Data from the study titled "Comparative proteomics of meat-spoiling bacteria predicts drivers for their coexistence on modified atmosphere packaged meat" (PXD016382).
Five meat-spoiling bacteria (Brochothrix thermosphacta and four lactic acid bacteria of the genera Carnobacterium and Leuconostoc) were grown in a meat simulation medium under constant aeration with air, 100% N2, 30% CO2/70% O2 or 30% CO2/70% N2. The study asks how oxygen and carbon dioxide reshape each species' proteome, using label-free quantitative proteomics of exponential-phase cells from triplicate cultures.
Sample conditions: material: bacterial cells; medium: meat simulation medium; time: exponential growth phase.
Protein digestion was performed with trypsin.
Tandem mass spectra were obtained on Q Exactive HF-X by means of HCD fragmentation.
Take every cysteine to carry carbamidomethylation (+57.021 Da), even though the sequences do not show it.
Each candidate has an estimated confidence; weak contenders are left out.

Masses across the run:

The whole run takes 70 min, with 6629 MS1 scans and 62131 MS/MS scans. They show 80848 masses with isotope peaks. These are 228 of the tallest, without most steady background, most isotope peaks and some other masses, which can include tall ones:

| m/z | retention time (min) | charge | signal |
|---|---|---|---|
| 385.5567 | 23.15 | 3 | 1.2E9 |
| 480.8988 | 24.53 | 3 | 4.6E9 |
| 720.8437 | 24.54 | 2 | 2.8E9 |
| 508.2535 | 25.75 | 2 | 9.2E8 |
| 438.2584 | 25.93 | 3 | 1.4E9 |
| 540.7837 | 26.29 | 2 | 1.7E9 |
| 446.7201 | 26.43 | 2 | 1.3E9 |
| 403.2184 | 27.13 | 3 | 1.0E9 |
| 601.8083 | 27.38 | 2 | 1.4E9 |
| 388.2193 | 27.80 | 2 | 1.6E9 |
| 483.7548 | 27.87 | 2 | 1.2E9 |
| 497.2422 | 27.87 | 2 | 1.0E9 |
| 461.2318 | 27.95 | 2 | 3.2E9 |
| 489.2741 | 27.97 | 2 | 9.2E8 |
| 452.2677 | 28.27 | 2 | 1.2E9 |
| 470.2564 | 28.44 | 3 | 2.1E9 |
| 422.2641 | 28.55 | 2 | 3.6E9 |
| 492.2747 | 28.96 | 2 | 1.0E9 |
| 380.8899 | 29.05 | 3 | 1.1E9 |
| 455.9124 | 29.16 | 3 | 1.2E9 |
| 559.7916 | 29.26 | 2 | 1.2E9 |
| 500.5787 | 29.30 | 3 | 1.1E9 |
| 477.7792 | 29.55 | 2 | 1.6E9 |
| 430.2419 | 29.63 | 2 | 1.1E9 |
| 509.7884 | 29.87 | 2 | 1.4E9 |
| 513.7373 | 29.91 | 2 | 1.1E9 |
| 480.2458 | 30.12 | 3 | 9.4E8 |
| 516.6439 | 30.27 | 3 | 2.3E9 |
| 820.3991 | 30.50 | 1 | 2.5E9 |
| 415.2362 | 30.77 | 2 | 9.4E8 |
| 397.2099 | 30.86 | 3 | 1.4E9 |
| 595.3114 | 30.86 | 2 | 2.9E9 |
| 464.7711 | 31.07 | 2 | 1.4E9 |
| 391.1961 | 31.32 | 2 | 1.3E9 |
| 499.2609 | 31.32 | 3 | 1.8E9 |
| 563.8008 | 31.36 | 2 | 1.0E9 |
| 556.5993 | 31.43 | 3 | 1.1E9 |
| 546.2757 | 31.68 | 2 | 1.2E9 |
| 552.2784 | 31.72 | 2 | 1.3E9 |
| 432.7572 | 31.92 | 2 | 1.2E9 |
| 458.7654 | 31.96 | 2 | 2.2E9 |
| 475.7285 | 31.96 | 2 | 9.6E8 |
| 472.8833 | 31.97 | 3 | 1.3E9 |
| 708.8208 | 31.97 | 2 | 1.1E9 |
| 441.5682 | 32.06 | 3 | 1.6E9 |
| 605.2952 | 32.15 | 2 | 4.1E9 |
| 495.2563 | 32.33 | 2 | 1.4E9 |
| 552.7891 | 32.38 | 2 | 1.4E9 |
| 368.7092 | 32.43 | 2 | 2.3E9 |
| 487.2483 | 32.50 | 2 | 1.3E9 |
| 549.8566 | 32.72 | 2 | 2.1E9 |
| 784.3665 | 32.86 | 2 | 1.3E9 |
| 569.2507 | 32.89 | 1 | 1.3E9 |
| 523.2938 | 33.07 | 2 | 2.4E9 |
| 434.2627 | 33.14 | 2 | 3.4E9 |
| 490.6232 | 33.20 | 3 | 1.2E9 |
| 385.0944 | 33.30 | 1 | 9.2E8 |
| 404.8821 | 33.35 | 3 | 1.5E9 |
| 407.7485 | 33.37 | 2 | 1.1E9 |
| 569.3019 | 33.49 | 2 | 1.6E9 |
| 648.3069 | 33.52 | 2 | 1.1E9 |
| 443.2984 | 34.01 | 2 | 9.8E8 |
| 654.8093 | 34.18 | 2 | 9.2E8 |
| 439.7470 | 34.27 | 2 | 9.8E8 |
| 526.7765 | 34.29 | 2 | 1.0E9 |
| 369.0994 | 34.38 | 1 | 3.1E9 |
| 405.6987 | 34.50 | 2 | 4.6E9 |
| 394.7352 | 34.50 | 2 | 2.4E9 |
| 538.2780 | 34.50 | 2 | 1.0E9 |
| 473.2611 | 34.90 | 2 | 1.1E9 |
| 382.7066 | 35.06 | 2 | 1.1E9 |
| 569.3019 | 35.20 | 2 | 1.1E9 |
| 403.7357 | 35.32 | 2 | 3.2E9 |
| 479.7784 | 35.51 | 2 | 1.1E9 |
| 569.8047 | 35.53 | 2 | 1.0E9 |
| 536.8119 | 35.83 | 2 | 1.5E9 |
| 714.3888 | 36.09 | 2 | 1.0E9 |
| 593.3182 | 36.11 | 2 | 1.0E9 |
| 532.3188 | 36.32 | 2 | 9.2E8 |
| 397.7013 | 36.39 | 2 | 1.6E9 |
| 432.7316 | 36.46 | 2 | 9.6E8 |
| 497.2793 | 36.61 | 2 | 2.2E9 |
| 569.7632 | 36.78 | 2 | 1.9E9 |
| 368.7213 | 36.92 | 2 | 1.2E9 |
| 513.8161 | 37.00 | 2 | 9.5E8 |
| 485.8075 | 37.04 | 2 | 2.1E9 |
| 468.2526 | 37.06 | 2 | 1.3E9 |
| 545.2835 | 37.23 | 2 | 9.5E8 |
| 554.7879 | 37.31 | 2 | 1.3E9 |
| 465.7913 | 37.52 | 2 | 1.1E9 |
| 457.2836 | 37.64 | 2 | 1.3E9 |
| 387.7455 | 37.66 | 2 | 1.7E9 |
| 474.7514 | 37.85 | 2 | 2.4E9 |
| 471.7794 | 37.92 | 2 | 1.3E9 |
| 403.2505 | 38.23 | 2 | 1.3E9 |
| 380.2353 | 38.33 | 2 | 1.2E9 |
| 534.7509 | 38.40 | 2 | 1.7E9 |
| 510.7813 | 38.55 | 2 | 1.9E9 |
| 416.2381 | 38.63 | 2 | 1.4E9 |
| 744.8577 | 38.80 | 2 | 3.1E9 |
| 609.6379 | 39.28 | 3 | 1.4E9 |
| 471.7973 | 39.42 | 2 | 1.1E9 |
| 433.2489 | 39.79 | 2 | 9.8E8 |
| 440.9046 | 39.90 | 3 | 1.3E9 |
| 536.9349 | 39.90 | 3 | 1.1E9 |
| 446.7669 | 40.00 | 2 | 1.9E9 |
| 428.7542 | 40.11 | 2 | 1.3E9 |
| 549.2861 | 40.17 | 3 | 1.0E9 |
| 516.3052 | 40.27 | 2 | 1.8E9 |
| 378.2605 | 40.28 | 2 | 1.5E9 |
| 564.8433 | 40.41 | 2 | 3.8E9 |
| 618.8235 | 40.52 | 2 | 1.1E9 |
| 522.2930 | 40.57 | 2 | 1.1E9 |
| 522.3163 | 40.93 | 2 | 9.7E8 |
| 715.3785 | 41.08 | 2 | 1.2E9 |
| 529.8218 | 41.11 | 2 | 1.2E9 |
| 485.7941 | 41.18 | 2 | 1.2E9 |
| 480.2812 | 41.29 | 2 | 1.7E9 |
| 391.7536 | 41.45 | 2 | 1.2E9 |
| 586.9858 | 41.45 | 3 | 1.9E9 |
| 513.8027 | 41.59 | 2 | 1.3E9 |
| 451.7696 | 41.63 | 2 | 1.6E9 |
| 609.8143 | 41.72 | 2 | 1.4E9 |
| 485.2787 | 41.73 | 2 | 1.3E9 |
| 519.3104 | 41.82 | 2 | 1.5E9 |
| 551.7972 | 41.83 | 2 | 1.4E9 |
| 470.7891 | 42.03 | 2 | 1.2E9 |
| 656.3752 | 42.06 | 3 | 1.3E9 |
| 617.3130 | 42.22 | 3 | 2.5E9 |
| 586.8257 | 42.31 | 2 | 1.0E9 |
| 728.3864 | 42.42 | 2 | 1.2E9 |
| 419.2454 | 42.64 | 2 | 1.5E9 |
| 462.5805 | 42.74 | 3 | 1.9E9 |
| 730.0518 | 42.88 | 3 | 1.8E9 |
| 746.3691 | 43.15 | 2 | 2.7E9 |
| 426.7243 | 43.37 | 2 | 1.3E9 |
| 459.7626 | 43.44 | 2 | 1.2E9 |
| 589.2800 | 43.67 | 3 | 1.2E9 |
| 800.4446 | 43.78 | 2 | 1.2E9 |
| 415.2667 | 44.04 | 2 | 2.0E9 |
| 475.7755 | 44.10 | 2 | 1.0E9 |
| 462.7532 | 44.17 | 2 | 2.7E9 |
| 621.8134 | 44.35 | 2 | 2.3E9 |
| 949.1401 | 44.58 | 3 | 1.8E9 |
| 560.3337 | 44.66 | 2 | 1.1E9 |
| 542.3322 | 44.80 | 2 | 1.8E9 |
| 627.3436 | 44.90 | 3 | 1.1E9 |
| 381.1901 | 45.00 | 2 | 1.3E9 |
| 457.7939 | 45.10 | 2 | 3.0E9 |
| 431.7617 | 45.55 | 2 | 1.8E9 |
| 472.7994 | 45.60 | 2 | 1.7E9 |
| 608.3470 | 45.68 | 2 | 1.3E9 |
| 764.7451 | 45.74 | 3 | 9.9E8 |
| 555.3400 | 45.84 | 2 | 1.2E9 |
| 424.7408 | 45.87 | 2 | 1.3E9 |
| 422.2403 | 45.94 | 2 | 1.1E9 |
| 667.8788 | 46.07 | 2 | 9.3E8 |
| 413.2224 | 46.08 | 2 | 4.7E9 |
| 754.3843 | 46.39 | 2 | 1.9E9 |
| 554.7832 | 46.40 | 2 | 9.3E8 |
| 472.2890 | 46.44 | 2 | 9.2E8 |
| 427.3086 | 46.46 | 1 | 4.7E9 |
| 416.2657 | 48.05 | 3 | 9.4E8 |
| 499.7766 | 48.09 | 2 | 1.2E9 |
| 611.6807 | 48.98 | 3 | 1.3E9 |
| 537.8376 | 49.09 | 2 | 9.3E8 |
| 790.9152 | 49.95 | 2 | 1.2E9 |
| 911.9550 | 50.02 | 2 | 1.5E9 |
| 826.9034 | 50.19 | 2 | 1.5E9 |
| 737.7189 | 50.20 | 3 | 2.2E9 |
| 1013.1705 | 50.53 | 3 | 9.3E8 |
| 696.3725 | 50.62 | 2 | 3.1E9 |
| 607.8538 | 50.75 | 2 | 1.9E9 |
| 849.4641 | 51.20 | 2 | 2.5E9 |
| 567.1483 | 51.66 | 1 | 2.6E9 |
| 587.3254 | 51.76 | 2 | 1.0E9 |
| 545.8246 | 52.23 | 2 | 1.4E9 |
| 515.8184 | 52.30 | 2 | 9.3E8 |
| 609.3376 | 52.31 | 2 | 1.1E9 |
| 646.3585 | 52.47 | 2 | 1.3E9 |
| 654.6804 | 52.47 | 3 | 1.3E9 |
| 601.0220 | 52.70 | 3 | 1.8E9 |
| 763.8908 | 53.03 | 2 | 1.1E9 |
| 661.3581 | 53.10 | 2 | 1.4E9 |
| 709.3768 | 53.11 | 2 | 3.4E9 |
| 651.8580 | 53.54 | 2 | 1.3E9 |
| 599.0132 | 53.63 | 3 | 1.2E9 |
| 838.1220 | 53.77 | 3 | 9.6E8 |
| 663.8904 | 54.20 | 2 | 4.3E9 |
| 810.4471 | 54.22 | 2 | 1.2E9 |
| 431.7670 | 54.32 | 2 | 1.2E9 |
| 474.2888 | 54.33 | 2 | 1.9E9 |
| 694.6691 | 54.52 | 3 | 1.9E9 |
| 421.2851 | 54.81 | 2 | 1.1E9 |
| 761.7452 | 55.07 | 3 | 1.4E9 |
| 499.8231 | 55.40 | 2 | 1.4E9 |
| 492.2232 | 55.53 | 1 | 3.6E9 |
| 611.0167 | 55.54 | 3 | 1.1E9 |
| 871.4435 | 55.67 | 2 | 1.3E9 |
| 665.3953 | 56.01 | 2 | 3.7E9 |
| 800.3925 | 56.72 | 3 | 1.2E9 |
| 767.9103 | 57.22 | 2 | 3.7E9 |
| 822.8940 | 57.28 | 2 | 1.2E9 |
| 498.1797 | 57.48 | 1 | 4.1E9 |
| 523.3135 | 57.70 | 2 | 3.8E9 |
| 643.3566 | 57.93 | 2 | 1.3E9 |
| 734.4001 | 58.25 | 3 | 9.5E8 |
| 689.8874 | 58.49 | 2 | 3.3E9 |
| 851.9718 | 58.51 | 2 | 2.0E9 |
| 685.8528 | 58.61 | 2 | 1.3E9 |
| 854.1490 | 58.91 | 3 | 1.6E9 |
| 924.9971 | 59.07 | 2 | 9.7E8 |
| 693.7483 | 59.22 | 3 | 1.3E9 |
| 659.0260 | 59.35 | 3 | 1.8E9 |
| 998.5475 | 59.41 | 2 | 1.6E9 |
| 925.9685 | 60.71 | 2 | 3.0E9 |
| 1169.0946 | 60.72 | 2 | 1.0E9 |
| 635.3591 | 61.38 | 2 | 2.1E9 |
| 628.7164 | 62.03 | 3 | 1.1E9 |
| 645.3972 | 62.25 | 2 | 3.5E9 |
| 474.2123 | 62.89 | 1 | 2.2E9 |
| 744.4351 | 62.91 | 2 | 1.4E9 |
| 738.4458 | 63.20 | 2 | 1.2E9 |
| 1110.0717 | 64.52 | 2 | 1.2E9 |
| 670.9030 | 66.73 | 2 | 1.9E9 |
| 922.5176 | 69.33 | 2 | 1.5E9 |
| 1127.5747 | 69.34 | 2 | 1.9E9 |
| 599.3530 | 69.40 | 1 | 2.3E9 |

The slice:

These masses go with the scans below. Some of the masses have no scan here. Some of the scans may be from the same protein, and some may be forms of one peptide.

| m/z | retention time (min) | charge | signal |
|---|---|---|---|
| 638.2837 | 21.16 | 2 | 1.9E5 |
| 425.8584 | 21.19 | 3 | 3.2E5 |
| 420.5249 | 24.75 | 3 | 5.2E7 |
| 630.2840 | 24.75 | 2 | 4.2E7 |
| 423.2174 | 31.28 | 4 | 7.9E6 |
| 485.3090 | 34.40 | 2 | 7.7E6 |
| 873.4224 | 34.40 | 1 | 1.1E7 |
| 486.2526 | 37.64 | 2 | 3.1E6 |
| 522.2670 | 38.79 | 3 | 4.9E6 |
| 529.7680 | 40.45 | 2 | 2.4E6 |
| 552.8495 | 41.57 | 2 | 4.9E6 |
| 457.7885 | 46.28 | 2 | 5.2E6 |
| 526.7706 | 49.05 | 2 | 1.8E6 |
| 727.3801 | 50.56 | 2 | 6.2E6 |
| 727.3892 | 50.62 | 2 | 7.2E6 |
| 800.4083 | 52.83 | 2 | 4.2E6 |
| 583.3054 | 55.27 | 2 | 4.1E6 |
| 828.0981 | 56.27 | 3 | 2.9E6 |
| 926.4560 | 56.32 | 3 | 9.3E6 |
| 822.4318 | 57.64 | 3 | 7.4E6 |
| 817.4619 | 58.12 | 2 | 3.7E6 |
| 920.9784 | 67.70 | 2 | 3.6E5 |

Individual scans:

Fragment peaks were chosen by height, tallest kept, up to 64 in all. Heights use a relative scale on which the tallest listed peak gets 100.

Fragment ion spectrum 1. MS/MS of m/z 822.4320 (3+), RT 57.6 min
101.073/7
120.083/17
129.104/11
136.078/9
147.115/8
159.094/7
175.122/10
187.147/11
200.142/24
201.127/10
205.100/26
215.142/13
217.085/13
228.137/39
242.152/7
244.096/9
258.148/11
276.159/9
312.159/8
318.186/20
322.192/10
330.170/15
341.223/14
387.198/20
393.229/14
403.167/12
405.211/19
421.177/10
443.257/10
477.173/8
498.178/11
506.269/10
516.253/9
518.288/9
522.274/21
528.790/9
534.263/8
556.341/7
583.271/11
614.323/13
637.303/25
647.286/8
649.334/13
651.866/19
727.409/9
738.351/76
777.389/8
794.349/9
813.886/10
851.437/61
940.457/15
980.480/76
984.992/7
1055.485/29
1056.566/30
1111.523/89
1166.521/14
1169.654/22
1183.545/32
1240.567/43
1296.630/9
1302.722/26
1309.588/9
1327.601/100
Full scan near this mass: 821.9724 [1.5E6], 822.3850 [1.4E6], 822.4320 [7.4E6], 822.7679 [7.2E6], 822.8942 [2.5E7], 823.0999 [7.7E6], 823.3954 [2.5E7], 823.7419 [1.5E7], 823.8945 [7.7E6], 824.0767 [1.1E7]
Fragment ions: 147.115 = y1 +K, 276.159 = y2 +E, 518.288 = y4 +IE, 649.334 = y5 +M, 777.389 = y6 +Q, 940.457 = y7 +Y, 1055.485 = y8 +D, 1183.545 = y9 +Q, 1296.630 = y10 +I, 215.142 = b2 +LT, 330.170 = b3 +D, 443.257 = b4 +L, 556.341 = b5 +L, 1056.566 = b9, 528.790 = b9++, 1169.654 = b10 +L, 129.104 = y1-H2O, 258.148 = y2-H2O, 1166.521 = y9-NH3, 583.271 = y9-H2O++, 312.159 = b3-H2O, 187.147 = a2, 101.073 = immonium Q, 136.078 = immonium Y
Proposed sequence: LTDLLKENELIQDYQMIEEK (confidence 99%)
Looks chimeric with: FGISEMEITDEAFR/2 at m/z 822.89, with 175.122 = y1, 205.100 = b2, 318.186 = b3, 322.192 = y2, 393.229 = y3, 522.274 = y4, 534.263 = b5, 637.303 = y5, 738.351 = y6, 794.349 = b7, 851.437 = y7, 980.480 = y8, 1111.523 = y9, 1240.567 = y10, 1327.601 = y11

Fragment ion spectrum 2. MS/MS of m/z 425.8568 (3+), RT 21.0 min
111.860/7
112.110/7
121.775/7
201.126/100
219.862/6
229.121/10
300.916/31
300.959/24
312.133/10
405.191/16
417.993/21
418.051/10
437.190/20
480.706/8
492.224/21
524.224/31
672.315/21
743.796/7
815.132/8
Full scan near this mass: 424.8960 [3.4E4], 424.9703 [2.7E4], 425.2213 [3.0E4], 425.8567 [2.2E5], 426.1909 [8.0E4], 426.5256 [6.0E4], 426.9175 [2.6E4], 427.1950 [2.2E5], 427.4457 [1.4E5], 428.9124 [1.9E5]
Fragment ions: 437.190 = y8++, 480.706 = y9++ +S, 524.224 = y10++ +S, 229.121 = b2 +DL, 201.126 = a2
Proposed sequence: DLSSHGGNEGM[Oxidation]R (confidence 90%)

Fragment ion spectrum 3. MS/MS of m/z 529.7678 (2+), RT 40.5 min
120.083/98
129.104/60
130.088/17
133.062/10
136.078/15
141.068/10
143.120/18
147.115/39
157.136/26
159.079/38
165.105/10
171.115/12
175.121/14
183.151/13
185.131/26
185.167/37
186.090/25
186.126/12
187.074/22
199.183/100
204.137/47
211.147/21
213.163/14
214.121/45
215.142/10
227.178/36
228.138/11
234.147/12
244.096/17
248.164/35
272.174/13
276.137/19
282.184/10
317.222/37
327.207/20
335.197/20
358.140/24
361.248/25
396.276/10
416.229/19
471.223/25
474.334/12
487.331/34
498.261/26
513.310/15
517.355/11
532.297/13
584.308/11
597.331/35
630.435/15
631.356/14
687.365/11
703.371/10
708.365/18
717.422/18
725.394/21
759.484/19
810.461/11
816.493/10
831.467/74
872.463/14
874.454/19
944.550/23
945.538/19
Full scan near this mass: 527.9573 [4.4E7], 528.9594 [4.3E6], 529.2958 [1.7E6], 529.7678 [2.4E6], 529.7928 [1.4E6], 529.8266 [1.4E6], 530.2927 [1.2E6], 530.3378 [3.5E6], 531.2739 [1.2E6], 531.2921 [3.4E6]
Fragment ions: 147.115 = y1 +K, 234.147 = y2 +S, 335.197 = y3 +T, 498.261 = y4 +Y, 597.331 = y5 +V, 725.394 = y6 +Q, 872.463 = y7 +F, 187.074 = b2 +DA, 129.104 = y1-H2O, 130.088 = y1-NH3, 708.365 = y6-NH3, 159.079 = a2, 120.083 = immonium F, 136.078 = immonium Y
Proposed sequence: DAFQVYTSK (confidence 99%)

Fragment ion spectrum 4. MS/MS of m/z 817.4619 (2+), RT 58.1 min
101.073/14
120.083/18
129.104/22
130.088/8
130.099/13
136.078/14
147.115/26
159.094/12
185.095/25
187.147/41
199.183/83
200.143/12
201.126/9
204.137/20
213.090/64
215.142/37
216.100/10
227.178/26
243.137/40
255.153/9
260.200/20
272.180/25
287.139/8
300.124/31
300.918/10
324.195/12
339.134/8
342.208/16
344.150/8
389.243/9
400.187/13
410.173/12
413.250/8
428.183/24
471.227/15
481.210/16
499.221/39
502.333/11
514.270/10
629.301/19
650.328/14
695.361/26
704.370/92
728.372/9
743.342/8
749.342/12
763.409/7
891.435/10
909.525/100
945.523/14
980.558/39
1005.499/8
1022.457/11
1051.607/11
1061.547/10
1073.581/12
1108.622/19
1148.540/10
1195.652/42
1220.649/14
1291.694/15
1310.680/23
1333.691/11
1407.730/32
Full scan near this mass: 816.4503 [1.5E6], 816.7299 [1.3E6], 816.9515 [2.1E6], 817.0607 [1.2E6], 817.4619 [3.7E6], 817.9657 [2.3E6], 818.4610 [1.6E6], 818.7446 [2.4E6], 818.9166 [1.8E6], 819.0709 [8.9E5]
Fragment ions: 147.115 = y1 +K, 260.200 = y2 +I, 389.243 = y3 +E, 502.333 = y4 +L, 909.525 = y7 +PFY, 980.558 = y8 +A, 1108.622 = y10 +GA, 1195.652 = y11 +S, 1310.680 = y12 +D, 1407.730 = y13 +P, 704.370 = y13++, 227.178 = b2 +LI, 129.104 = y1-H2O, 130.088 = y1-NH3, 695.361 = y13-H2O++, 199.183 = a2, 185.095 = internal-PD-CO, 213.090 = internal-PD, 215.142 = internal-LE-CO, 216.100 = internal-SGA, 243.137 = internal-LE, 287.139 = internal-SGAA, 300.124 = internal-PDS, 428.183 = internal-PDSGA, 499.221 = internal-PDSGAA, 650.328 = internal-PFYLE, 763.409 = internal-PFYLEI, 120.083 = immonium F, 136.078 = immonium Y
Proposed sequence: LIPDSGAAPFYLEIK (confidence 90%)

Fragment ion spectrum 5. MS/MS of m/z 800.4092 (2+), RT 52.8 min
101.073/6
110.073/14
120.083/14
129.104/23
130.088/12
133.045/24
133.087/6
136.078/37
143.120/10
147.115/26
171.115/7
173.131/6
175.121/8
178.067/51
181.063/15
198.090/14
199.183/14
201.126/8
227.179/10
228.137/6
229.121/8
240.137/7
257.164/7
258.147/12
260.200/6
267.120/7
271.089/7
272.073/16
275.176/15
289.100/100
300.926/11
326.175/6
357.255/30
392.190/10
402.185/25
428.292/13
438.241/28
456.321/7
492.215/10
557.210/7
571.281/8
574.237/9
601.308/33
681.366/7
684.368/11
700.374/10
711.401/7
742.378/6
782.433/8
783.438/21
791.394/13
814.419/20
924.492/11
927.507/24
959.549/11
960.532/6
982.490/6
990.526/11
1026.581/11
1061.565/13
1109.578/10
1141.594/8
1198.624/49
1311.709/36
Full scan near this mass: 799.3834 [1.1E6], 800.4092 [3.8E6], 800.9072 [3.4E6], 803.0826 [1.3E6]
Fragment ions: 147.115 = y1 +K, 275.176 = y2 +Q, 438.241 = y3 +Y, 601.308 = y4 +Y, 700.374 = y5 +V, 814.419 = y6 +N, 927.507 = y7 +L, 1026.581 = y8 +V, 1141.594 = y9 +D, 1198.624 = y10 +G, 1311.709 = y11 +L, 289.100 = b2 +CQ, 402.185 = b3 +L, 574.237 = b5 +GD, 129.104 = y1-H2O, 130.088 = y1-NH3, 257.164 = y2-H2O, 258.147 = y2-NH3, 271.089 = b2-H2O, 272.073 = b2-NH3, 557.210 = b5-NH3, 982.490 = b9-NH3, 133.045 = a1, 791.394 = precursor-H2O++, 143.120 = internal-LG-CO, 171.115 = internal-LG, 228.137 = internal-LN, 101.073 = immonium Q, 136.078 = immonium Y
Proposed sequence: CQLGDVLNVYYQK (confidence 99%)

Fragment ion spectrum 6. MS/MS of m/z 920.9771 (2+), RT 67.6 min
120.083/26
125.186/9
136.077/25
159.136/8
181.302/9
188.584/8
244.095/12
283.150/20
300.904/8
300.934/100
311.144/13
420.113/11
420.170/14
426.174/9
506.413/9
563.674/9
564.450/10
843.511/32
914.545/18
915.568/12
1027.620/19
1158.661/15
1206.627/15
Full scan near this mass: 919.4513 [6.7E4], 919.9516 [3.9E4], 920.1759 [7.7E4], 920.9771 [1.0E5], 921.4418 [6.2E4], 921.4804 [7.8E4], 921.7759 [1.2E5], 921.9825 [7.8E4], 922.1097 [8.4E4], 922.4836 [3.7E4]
Fragment ions: 843.511 = y7, 914.545 = y8 +A, 1027.620 = y9 +L, 1158.661 = y10 +M, 311.144 = b2 +YF, 426.174 = b3 +D, 283.150 = a2, 120.083 = immonium F, 136.077 = immonium Y
Proposed sequence: YFDQEMLAPLLLEMK (confidence 90%)

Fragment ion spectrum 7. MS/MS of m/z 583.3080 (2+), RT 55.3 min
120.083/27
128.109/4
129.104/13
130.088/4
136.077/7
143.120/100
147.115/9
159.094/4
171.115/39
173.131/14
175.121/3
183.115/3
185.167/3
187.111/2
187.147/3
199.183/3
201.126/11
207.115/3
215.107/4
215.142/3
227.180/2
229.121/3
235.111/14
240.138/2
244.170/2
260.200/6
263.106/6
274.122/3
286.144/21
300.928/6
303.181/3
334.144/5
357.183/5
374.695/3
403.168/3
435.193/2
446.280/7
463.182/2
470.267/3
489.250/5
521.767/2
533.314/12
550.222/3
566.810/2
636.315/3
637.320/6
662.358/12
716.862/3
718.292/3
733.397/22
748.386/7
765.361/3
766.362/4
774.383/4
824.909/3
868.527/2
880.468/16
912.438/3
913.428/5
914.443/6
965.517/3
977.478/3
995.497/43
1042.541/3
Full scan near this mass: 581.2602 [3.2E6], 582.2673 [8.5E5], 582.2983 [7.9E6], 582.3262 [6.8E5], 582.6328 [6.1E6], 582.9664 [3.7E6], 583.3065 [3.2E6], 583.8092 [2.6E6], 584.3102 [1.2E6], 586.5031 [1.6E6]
Fragment ions: 147.115 = y1 +K, 260.200 = y2 +L, 446.280 = y3 +W, 533.314 = y4 +S, 662.358 = y5 +E, 733.397 = y6 +A, 880.468 = y7 +F, 995.497 = y8 +D, 171.115 = b2 +AV, 286.144 = b3 +D, 129.104 = y1-H2O, 130.088 = y1-NH3, 977.478 = y8-H2O, 489.250 = y8-H2O++, 143.120 = a2, 187.111 = internal-VD-CO, 215.107 = internal-VD, 235.111 = internal-DF-CO, 263.106 = internal-DF, 274.122 = internal-SW, 334.144 = internal-DFA, 403.168 = internal-ESW, 435.193 = internal-FAES, 120.083 = immonium F, 159.094 = immonium W
Proposed sequence: AVDFAESWLK (confidence 99%)
Looks chimeric with: VTDLFEKFEFGEAGR/3 at m/z 582.30, with 175.121 = y1, 201.126 = b2, 303.181 = y3, 636.315 = y6, 765.361 = y7, 912.438 = y8

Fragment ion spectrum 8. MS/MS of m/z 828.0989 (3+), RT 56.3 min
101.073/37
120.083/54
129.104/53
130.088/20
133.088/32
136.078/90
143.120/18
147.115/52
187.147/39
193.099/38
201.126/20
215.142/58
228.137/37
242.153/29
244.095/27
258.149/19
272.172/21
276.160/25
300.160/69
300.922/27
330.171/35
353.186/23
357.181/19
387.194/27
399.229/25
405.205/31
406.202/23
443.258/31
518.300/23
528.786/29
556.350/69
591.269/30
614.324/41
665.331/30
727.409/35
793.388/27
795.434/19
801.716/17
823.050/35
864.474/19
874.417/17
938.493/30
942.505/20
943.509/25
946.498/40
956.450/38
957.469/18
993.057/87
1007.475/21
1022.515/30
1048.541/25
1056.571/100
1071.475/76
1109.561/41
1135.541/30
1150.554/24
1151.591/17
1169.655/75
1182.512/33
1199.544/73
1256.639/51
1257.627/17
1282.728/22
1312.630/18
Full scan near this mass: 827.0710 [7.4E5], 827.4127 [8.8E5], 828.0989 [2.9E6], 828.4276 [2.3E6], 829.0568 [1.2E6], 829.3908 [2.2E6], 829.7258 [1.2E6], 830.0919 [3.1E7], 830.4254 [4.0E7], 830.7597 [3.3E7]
Fragment ions: 147.115 = y1 +K, 276.160 = y2 +E, 405.205 = y3 +E, 665.331 = y5 +M[Oxidation]I, 793.388 = y6 +Q, 956.450 = y7 +Y, 1071.475 = y8 +D, 1199.544 = y9 +Q, 1312.630 = y10 +I, 215.142 = b2 +LT, 330.171 = b3 +D, 443.258 = b4 +L, 1056.571 = b9, 528.786 = b9++, 1169.655 = b10 +L, 1282.728 = b11 +I, 129.104 = y1-H2O, 130.088 = y1-NH3, 258.149 = y2-H2O, 387.194 = y3-H2O, 1135.541 = y9-CH4SO, 1182.512 = y9-NH3, 591.269 = y9-H2O++, 187.147 = a2, 242.153 = internal-IQ, 244.095 = internal-EN, 357.181 = internal-NEL, 101.073 = immonium Q, 136.078 = immonium Y
Proposed sequence: LTDLLKENELIQDYQM[Oxidation]IEEK at M+1 (confidence 99%)

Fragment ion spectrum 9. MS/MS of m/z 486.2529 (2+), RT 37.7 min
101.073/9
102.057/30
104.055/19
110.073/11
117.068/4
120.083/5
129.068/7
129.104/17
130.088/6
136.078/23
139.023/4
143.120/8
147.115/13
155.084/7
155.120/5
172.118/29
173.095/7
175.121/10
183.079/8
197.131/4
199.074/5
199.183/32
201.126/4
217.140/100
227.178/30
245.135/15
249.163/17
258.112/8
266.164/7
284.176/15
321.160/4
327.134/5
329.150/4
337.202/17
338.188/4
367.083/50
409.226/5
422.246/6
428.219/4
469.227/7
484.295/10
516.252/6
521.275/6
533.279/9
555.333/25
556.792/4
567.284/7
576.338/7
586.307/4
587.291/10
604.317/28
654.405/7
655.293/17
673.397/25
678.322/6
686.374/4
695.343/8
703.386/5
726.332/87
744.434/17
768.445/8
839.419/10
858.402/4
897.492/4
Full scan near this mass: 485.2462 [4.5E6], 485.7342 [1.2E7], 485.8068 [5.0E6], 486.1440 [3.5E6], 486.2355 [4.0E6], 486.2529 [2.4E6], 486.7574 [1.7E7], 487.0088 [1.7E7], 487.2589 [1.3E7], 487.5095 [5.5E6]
Fragment ions: 147.115 = y1 +K, 567.284 = y5, 695.343 = y6 +Q, 858.402 = y7 +Y, 130.088 = y1-NH3, 201.126 = y2-NH3, 678.322 = y6-NH3, 249.163 = a2, 120.083 = immonium F, 136.078 = immonium Y
Proposed sequence: IYQFSDAK (confidence 90%)

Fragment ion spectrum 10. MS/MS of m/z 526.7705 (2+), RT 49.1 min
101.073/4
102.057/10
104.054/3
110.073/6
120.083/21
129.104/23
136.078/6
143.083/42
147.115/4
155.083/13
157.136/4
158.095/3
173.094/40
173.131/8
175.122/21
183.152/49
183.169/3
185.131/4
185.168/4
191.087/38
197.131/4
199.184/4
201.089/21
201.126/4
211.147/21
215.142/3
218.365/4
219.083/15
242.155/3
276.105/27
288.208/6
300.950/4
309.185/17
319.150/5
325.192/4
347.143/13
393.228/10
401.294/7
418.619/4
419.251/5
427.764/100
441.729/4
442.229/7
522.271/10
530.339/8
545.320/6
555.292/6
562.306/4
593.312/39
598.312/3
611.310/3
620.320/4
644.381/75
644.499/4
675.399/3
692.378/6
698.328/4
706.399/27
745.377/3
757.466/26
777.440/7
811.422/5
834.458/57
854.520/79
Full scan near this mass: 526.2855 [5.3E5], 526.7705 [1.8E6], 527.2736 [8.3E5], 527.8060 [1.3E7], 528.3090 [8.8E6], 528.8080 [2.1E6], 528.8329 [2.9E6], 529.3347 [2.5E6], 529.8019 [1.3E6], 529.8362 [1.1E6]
Fragment ions: 175.122 = y1 +R, 393.228 = y3 +AF, 522.271 = y4 +E, 593.312 = y5 +A, 706.399 = y6 +I, 777.440 = y7 +A, 834.458 = y8 +G, 219.083 = b2 +SM, 276.105 = b3 +G, 347.143 = b4 +A, 158.095 = y1-NH3, 191.087 = a2, 319.150 = a4, 242.155 = internal-GAI, 102.057 = immonium E, 104.054 = immonium M, 120.083 = immonium F
Proposed sequence: SMGAIAEAFR (confidence 99%)

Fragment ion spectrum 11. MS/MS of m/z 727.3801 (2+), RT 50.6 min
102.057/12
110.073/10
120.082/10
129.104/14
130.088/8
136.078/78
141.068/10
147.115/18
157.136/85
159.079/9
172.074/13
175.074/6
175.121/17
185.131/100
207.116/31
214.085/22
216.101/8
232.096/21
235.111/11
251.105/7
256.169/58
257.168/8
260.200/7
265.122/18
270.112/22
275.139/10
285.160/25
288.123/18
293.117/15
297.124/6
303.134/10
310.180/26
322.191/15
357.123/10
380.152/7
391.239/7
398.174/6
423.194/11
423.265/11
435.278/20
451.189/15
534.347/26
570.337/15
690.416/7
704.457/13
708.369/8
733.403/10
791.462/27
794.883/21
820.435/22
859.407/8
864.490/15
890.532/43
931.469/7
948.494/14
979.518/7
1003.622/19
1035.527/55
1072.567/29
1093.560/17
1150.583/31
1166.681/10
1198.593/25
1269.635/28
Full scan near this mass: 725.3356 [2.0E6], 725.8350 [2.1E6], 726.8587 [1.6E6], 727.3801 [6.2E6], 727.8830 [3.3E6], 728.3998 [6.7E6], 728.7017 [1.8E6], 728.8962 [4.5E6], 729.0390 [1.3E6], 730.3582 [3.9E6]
Fragment ions: 147.115 = y1 +K, 310.180 = y2 +Y, 423.265 = y3 +I, 570.337 = y4 +F, 733.403 = y5 +Y, 820.435 = y6 +S, 948.494 = y7 +Q, 1035.527 = y8 +S, 1198.593 = y9 +Y, 1269.635 = y10 +A, 185.131 = b2 +AL, 256.169 = b3 +A, 129.104 = y1-H2O, 130.088 = y1-NH3, 931.469 = y7-NH3, 157.136 = a2, 207.116 = internal-AY-CO, 216.101 = internal-SQ, 235.111 = internal-AY, 251.105 = internal-YS, 303.134 = internal-SQS, 398.174 = internal-SYF, 120.082 = immonium F, 136.078 = immonium Y
Proposed sequence: ALAYSQSYFIYK (confidence 99%)

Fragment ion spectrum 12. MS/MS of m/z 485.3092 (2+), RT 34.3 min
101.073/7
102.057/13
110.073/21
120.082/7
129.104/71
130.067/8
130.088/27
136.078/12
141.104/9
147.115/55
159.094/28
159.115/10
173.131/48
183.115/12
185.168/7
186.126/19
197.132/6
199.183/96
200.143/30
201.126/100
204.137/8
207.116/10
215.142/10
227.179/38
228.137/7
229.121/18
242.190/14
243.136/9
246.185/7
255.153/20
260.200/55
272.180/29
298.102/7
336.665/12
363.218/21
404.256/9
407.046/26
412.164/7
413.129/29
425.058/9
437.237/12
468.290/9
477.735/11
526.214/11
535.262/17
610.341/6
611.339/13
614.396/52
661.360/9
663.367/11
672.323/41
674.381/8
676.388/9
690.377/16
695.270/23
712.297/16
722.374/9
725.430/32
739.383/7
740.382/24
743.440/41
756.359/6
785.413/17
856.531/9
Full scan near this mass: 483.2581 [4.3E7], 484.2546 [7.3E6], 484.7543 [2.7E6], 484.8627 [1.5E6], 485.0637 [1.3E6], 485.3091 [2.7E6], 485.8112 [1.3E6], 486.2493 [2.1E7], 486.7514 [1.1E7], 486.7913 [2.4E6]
Fragment ions: 147.115 = y1 +K, 404.256 = y3 +KE, 614.396 = y5 +PL, 743.440 = y6 +E, 856.531 = y7 +I, 227.179 = b2 +LI, 129.104 = y1-H2O, 130.088 = y1-NH3, 725.430 = y6-H2O, 363.218 = y6-H2O++, 199.183 = a2, 468.290 = internal-EPLK, 102.057 = immonium E
Proposed sequence: LIEPLKEK (confidence 95%)
Looks chimeric with: WLHCDIK/2 at m/z 486.25, with 260.200 = y2, 437.237 = b3, 535.262 = y4, 672.323 = y5, 712.297 = b5, 785.413 = y6

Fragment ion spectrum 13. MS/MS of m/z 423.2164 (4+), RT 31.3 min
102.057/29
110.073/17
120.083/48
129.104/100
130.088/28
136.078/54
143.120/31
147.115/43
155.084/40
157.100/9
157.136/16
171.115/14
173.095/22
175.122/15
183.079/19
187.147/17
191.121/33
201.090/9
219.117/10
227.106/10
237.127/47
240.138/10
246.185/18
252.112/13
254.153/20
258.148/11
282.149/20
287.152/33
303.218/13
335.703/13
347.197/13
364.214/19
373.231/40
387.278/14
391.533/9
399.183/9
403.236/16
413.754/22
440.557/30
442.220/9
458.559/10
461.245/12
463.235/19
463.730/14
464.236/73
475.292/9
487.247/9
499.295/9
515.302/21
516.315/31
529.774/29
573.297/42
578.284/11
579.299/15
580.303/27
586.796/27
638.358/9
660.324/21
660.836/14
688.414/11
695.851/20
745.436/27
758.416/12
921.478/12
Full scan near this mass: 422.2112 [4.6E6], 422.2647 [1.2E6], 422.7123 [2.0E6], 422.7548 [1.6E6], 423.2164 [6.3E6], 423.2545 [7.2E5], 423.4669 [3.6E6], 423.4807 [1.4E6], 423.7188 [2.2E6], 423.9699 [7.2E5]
Fragment ions: 147.115 = y1 +K, 347.197 = y3 +AE, 573.297 = y5 +PE, 287.152 = y5++, 758.416 = y7 +GK, 921.478 = y8 +Y, 461.245 = y8++, 529.774 = y9++ +H, 586.796 = y10++ +N, 391.533 = y10+++, 440.557 = y11+++ +F, 695.851 = y12++ +A, 464.236 = y12+++, 201.090 = b2 +EA, 129.104 = y1-H2O, 130.088 = y1-NH3, 258.148 = y2-H2O, 578.284 = y10-NH3++, 183.079 = b2-H2O, 282.149 = b3-H2O, 102.057 = a1, 173.095 = a2, 143.120 = internal-AV-CO, 171.115 = internal-AV, 191.121 = internal-AF-CO, 219.117 = internal-AF, 227.106 = internal-PE, 252.112 = internal-NH, 399.183 = internal-FNH, 110.073 = immonium H, 120.083 = immonium F, 136.078 = immonium Y
Proposed sequence: EAVAFNHYGKPEAEK (confidence 99%)

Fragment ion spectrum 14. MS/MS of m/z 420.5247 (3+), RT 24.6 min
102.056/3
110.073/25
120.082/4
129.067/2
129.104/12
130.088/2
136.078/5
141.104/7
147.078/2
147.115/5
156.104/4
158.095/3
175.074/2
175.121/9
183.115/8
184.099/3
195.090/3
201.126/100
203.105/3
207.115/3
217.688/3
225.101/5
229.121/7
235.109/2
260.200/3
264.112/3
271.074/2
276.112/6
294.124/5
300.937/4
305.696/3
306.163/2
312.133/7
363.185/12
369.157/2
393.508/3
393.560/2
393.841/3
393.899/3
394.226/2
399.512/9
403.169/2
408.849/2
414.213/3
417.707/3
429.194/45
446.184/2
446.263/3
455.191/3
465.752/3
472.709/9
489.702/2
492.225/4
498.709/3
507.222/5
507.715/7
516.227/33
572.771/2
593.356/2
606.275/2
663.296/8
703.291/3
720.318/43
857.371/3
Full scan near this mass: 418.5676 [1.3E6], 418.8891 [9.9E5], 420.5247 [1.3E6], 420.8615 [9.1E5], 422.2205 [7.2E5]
Against scan 2, this peptide measures about 16.00 Da lighter. Recurring here: that scan's b2. Moved by the same mass, divided by the ion's charge: scan 2's y8++ to 429.194, y9++ to 472.709, y10++ to 516.227.
Fragment ions: 175.121 = y1 +R, 306.163 = y2 +M, 363.185 = y3 +G, 492.225 = y4 +E, 606.275 = y5 +N, 663.296 = y6 +G, 720.318 = y7 +G, 857.371 = y8 +H, 429.194 = y8++, 472.709 = y9++ +S, 516.227 = y10++ +S, 572.771 = y11++ +L, 229.121 = b2 +DL, 158.095 = y1-NH3, 703.291 = y7-NH3, 507.222 = y10-H2O++, 507.715 = y10-NH3++, 201.126 = a2, 147.078 = internal-SS-CO, 175.074 = internal-SS, 195.090 = internal-HG, 225.101 = internal-SH, 294.124 = internal-SSH-H2O, 312.133 = internal-SSH, 369.157 = internal-SSHG, 102.056 = immonium E, 110.073 = immonium H
Proposed sequence: DLSSHGGNEGMR (confidence 99%)

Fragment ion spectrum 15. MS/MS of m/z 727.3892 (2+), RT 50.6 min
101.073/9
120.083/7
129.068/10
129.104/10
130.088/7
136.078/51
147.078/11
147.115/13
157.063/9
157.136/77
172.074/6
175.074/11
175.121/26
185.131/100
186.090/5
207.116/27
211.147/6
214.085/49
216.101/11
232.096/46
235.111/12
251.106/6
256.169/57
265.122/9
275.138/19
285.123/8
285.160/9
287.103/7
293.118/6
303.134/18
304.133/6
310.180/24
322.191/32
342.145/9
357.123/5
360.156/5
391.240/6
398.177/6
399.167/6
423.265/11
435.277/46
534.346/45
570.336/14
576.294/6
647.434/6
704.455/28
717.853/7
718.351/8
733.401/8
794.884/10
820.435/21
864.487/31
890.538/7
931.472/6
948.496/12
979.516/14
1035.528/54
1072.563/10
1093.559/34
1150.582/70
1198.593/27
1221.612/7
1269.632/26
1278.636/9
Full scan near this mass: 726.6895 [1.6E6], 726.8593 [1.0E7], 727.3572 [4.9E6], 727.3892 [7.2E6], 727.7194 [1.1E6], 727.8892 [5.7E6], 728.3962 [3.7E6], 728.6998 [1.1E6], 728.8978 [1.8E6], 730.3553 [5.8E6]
The same precursor as scan 11 and at about the same time. The peaks in common include scan 11's y3, y4, y5, y6, y7, y8, y9 and y10.
Fragment ions: 147.115 = y1 +K, 310.180 = y2 +Y, 423.265 = y3 +I, 570.336 = y4 +F, 733.401 = y5 +Y, 820.435 = y6 +S, 948.496 = y7 +Q, 1035.528 = y8 +S, 1198.593 = y9 +Y, 1269.632 = y10 +A, 185.131 = b2 +AL, 256.169 = b3 +A, 129.104 = y1-H2O, 130.088 = y1-NH3, 931.472 = y7-NH3, 157.136 = a2, 207.116 = internal-AY-CO, 216.101 = internal-SQ, 235.111 = internal-AY, 251.106 = internal-YS, 285.123 = internal-SQS-H2O, 303.134 = internal-SQS, 398.177 = internal-SYF, 101.073 = immonium Q, 120.083 = immonium F, 136.078 = immonium Y
Proposed sequence: ALAYSQSYFIYK (confidence 90%)

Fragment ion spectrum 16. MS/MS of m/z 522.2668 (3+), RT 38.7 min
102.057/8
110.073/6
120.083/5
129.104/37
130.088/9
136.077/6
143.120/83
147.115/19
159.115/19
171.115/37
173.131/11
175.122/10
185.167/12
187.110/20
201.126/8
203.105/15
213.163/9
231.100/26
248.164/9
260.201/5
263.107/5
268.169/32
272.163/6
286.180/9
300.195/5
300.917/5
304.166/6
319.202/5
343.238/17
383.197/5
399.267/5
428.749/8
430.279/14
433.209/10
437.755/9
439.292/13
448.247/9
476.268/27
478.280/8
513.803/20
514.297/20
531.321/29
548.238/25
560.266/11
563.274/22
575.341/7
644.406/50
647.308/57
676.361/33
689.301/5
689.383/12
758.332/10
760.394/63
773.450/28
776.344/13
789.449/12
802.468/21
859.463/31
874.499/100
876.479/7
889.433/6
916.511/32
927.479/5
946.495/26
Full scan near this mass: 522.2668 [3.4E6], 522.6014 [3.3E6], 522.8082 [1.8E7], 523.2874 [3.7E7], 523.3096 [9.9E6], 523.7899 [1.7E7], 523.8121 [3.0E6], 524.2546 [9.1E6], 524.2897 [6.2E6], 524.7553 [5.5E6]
Fragment ions: 147.115 = y1 +K, 248.164 = y2 +T, 319.202 = y3 +A, 448.247 = y4 +E, 563.274 = y5 +D, 676.361 = y6 +L, 789.449 = y7 +L, 876.479 = y8 +S, 560.266 = b5, 776.344 = b7 +ES, 889.433 = b8 +L, 129.104 = y1-H2O, 130.088 = y1-NH3, 758.332 = b7-H2O, 102.057 = immonium E
Proposed sequence: MRGTNESLLDEATK (confidence 90%)
Looks chimeric with: AVTELTSPVK/2 at m/z 522.81, with 171.115 = b2, 272.163 = b3, 343.238 = y3, 514.297 = b5, 531.321 = y5, 644.406 = y6, 773.450 = y7, 874.499 = y8

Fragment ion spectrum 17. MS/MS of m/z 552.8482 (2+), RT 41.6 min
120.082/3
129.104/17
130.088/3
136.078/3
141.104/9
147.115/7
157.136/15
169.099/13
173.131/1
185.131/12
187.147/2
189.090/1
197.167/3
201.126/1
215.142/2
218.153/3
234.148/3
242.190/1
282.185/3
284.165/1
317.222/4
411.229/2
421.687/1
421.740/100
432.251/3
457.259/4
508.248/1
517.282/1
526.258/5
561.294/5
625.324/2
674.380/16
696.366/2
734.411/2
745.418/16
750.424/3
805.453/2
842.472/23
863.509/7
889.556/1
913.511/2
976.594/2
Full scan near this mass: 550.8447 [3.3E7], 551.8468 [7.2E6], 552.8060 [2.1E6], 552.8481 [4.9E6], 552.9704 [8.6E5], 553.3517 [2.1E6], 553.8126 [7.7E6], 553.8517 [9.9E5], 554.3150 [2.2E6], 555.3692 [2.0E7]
Fragment ions: 147.115 = y1 +K, 234.148 = y2 +S, 750.424 = y7, 863.509 = y8 +L, 976.594 = y9 +I, 242.190 = b2 +KI, 129.104 = y1-H2O, 130.088 = y1-NH3, 120.082 = immonium F
Proposed sequence: KILGAQFISK (confidence 90%)

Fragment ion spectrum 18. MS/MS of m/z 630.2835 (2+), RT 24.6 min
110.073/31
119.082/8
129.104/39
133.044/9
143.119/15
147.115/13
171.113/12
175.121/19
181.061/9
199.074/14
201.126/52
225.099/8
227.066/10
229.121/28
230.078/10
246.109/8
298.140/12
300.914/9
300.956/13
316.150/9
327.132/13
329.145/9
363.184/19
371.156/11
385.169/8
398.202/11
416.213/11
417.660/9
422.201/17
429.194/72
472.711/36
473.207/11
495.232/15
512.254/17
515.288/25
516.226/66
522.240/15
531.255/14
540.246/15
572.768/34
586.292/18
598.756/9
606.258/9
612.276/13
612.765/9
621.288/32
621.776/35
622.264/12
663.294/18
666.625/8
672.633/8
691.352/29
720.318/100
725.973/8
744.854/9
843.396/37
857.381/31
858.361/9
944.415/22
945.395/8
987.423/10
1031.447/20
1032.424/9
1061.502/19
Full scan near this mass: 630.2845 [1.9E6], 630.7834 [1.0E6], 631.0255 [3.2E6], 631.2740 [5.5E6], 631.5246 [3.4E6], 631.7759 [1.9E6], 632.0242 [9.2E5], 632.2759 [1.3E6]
The same neutral mass as scan 14, at another charge and at about the same time. Shared peaks include that scan's y3, y6, y7, y8, y8++, y9++, y10++ and y11++.
Fragment ions: 175.121 = y1 +R, 363.184 = y3 +GM, 663.294 = y6 +GNE, 720.318 = y7 +G, 857.381 = y8 +H, 429.194 = y8++, 944.415 = y9 +S, 472.711 = y9++, 1031.447 = y10 +S, 516.226 = y10++, 572.768 = y11++ +L, 229.121 = b2 +DL, 316.150 = b3 +S, 540.246 = b5 +SH, 298.140 = b3-H2O, 385.169 = b4-H2O, 522.240 = b5-H2O, 201.126 = a2, 512.254 = a5, 621.288 = precursor-H2O++, 621.776 = precursor-NH3++, 225.099 = internal-SH, 110.073 = immonium H
Proposed sequence: DLSSHGGNEGMR (confidence 99%)

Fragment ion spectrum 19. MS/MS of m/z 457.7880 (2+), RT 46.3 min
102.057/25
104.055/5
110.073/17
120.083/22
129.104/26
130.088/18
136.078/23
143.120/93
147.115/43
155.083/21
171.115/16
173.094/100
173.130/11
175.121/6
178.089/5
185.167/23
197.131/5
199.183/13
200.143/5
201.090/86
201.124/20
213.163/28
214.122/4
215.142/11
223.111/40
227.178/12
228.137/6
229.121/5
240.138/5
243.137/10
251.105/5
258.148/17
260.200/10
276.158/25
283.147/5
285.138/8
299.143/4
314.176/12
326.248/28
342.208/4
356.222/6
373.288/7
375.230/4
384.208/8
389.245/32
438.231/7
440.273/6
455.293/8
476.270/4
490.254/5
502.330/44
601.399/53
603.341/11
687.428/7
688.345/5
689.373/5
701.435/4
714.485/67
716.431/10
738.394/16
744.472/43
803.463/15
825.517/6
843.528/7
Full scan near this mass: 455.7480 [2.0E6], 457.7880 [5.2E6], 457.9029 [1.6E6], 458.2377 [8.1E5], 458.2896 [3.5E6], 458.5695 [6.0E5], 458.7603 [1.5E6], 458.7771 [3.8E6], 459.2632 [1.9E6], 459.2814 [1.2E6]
Fragment ions: 147.115 = y1 +K, 276.158 = y2 +E, 389.245 = y3 +L, 502.330 = y4 +L, 601.399 = y5 +V, 714.485 = y6 +I, 843.528 = y7 +E, 201.090 = b2 +AE, 314.176 = b3 +I, 129.104 = y1-H2O, 130.088 = y1-NH3, 258.148 = y2-H2O, 825.517 = y7-H2O, 173.094 = a2, 185.167 = internal-IV-CO, 199.183 = internal-LL-CO, 213.163 = internal-IV, 215.142 = internal-EI-CO, 227.178 = internal-LL, 243.137 = internal-EI, 326.248 = internal-IVL, 342.208 = internal-EIV, 356.222 = internal-LLE, 455.293 = internal-EIVL, 102.057 = immonium E
Proposed sequence: AEIVLLEK (confidence 99%)

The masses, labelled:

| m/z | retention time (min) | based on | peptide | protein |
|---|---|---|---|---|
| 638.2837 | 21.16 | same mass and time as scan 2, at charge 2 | DLSSHGGNEGM[Oxidation]R | DUF975 family protein (A0AAW9JYB8) |
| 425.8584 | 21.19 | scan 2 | DLSSHGGNEGM[Oxidation]R | DUF975 family protein (A0AAW9JYB8) |
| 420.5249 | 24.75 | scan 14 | DLSSHGGNEGMR | DUF975 family protein (A0AAW9JYB8) |
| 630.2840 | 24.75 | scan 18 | DLSSHGGNEGMR | DUF975 family protein (A0AAW9JYB8) |
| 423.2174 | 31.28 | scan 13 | EAVAFNHYGKPEAEK | YlbF family regulator (A0AAW9JRZ7) |
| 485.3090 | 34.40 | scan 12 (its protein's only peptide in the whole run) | LIEPLKEK | AAA family ATPase (A0A9Q3SUD7) (rests on one peptide) |
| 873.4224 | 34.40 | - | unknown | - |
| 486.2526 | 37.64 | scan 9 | IYQFSDAK | Aminoglycoside N(3)-acetyltransferase (A0AAW9K291) |
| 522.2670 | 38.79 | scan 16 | MRGTNESLLDEATK | YlbF family regulator (A0AAW9JRZ7) |
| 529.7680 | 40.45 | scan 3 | DAFQVYTSK | DUF975 family protein (A0AAW9JYB8) |
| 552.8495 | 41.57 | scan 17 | KILGAQFISK | FAD-dependent oxidoreductase (A0AAW9JTF6) |
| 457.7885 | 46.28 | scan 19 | AEIVLLEK | FAD-dependent oxidoreductase (A0AAW9JTF6) |
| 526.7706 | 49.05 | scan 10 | SMGAIAEAFR | Aminoglycoside N(3)-acetyltransferase (A0AAW9K291) |
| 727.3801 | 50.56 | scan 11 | ALAYSQSYFIYK | DUF975 family protein (A0AAW9JYB8) |
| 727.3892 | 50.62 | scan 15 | ALAYSQSYFIYK | DUF975 family protein (A0AAW9JYB8) |
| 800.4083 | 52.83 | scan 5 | CQLGDVLNVYYQK | DUF3006 domain-containing protein (A0AAW9JSB1) |
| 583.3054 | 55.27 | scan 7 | AVDFAESWLK | Aminoglycoside N(3)-acetyltransferase (A0AAW9K291) |
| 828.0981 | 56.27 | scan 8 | LTDLLKENELIQDYQM[Oxidation]IEEK at M+1 | YlbF family regulator (A0AAW9JRZ7) |
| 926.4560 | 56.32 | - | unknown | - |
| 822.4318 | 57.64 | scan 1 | LTDLLKENELIQDYQMIEEK | YlbF family regulator (A0AAW9JRZ7) |
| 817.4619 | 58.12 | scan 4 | LIPDSGAAPFYLEIK | DUF3006 domain-containing protein (A0AAW9JSB1) |
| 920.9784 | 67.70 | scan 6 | YFDQEMLAPLLLEMK | FAD-dependent oxidoreductase (A0AAW9JTF6) |

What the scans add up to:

- Scans 1, 8, 13 and 16: 3 peptides of YlbF family regulator (RAK27_06450, A0AAW9JRZ7). These scans cover residues 1-14, 20-39 and 59-73 of its 129 residues.
- Scans 2, 3, 11, 14, 15 and 18: 3 peptides of DUF975 family protein (RAK27_03410, A0AAW9JYB8). These scans cover residues 119-127 and 158-181 of its 265 residues.
- Scans 4 and 5: 2 peptides of DUF3006 domain-containing protein (RAK27_07525, A0AAW9JSB1). These scans cover residues 15-29 and 35-47 of its 84 residues.
- Scans 6, 17 and 19: 3 peptides of FAD-dependent oxidoreductase (RAK27_14240, A0AAW9JTF6). These scans cover residues 26-33, 184-198 and 378-387 of its 436 residues.
- Scans 7, 9 and 10: 3 peptides of Aminoglycoside N(3)-acetyltransferase (RAK27_07760, A0AAW9K291). These scans cover residues 111-120, 164-171 and 256-265 of its 270 residues.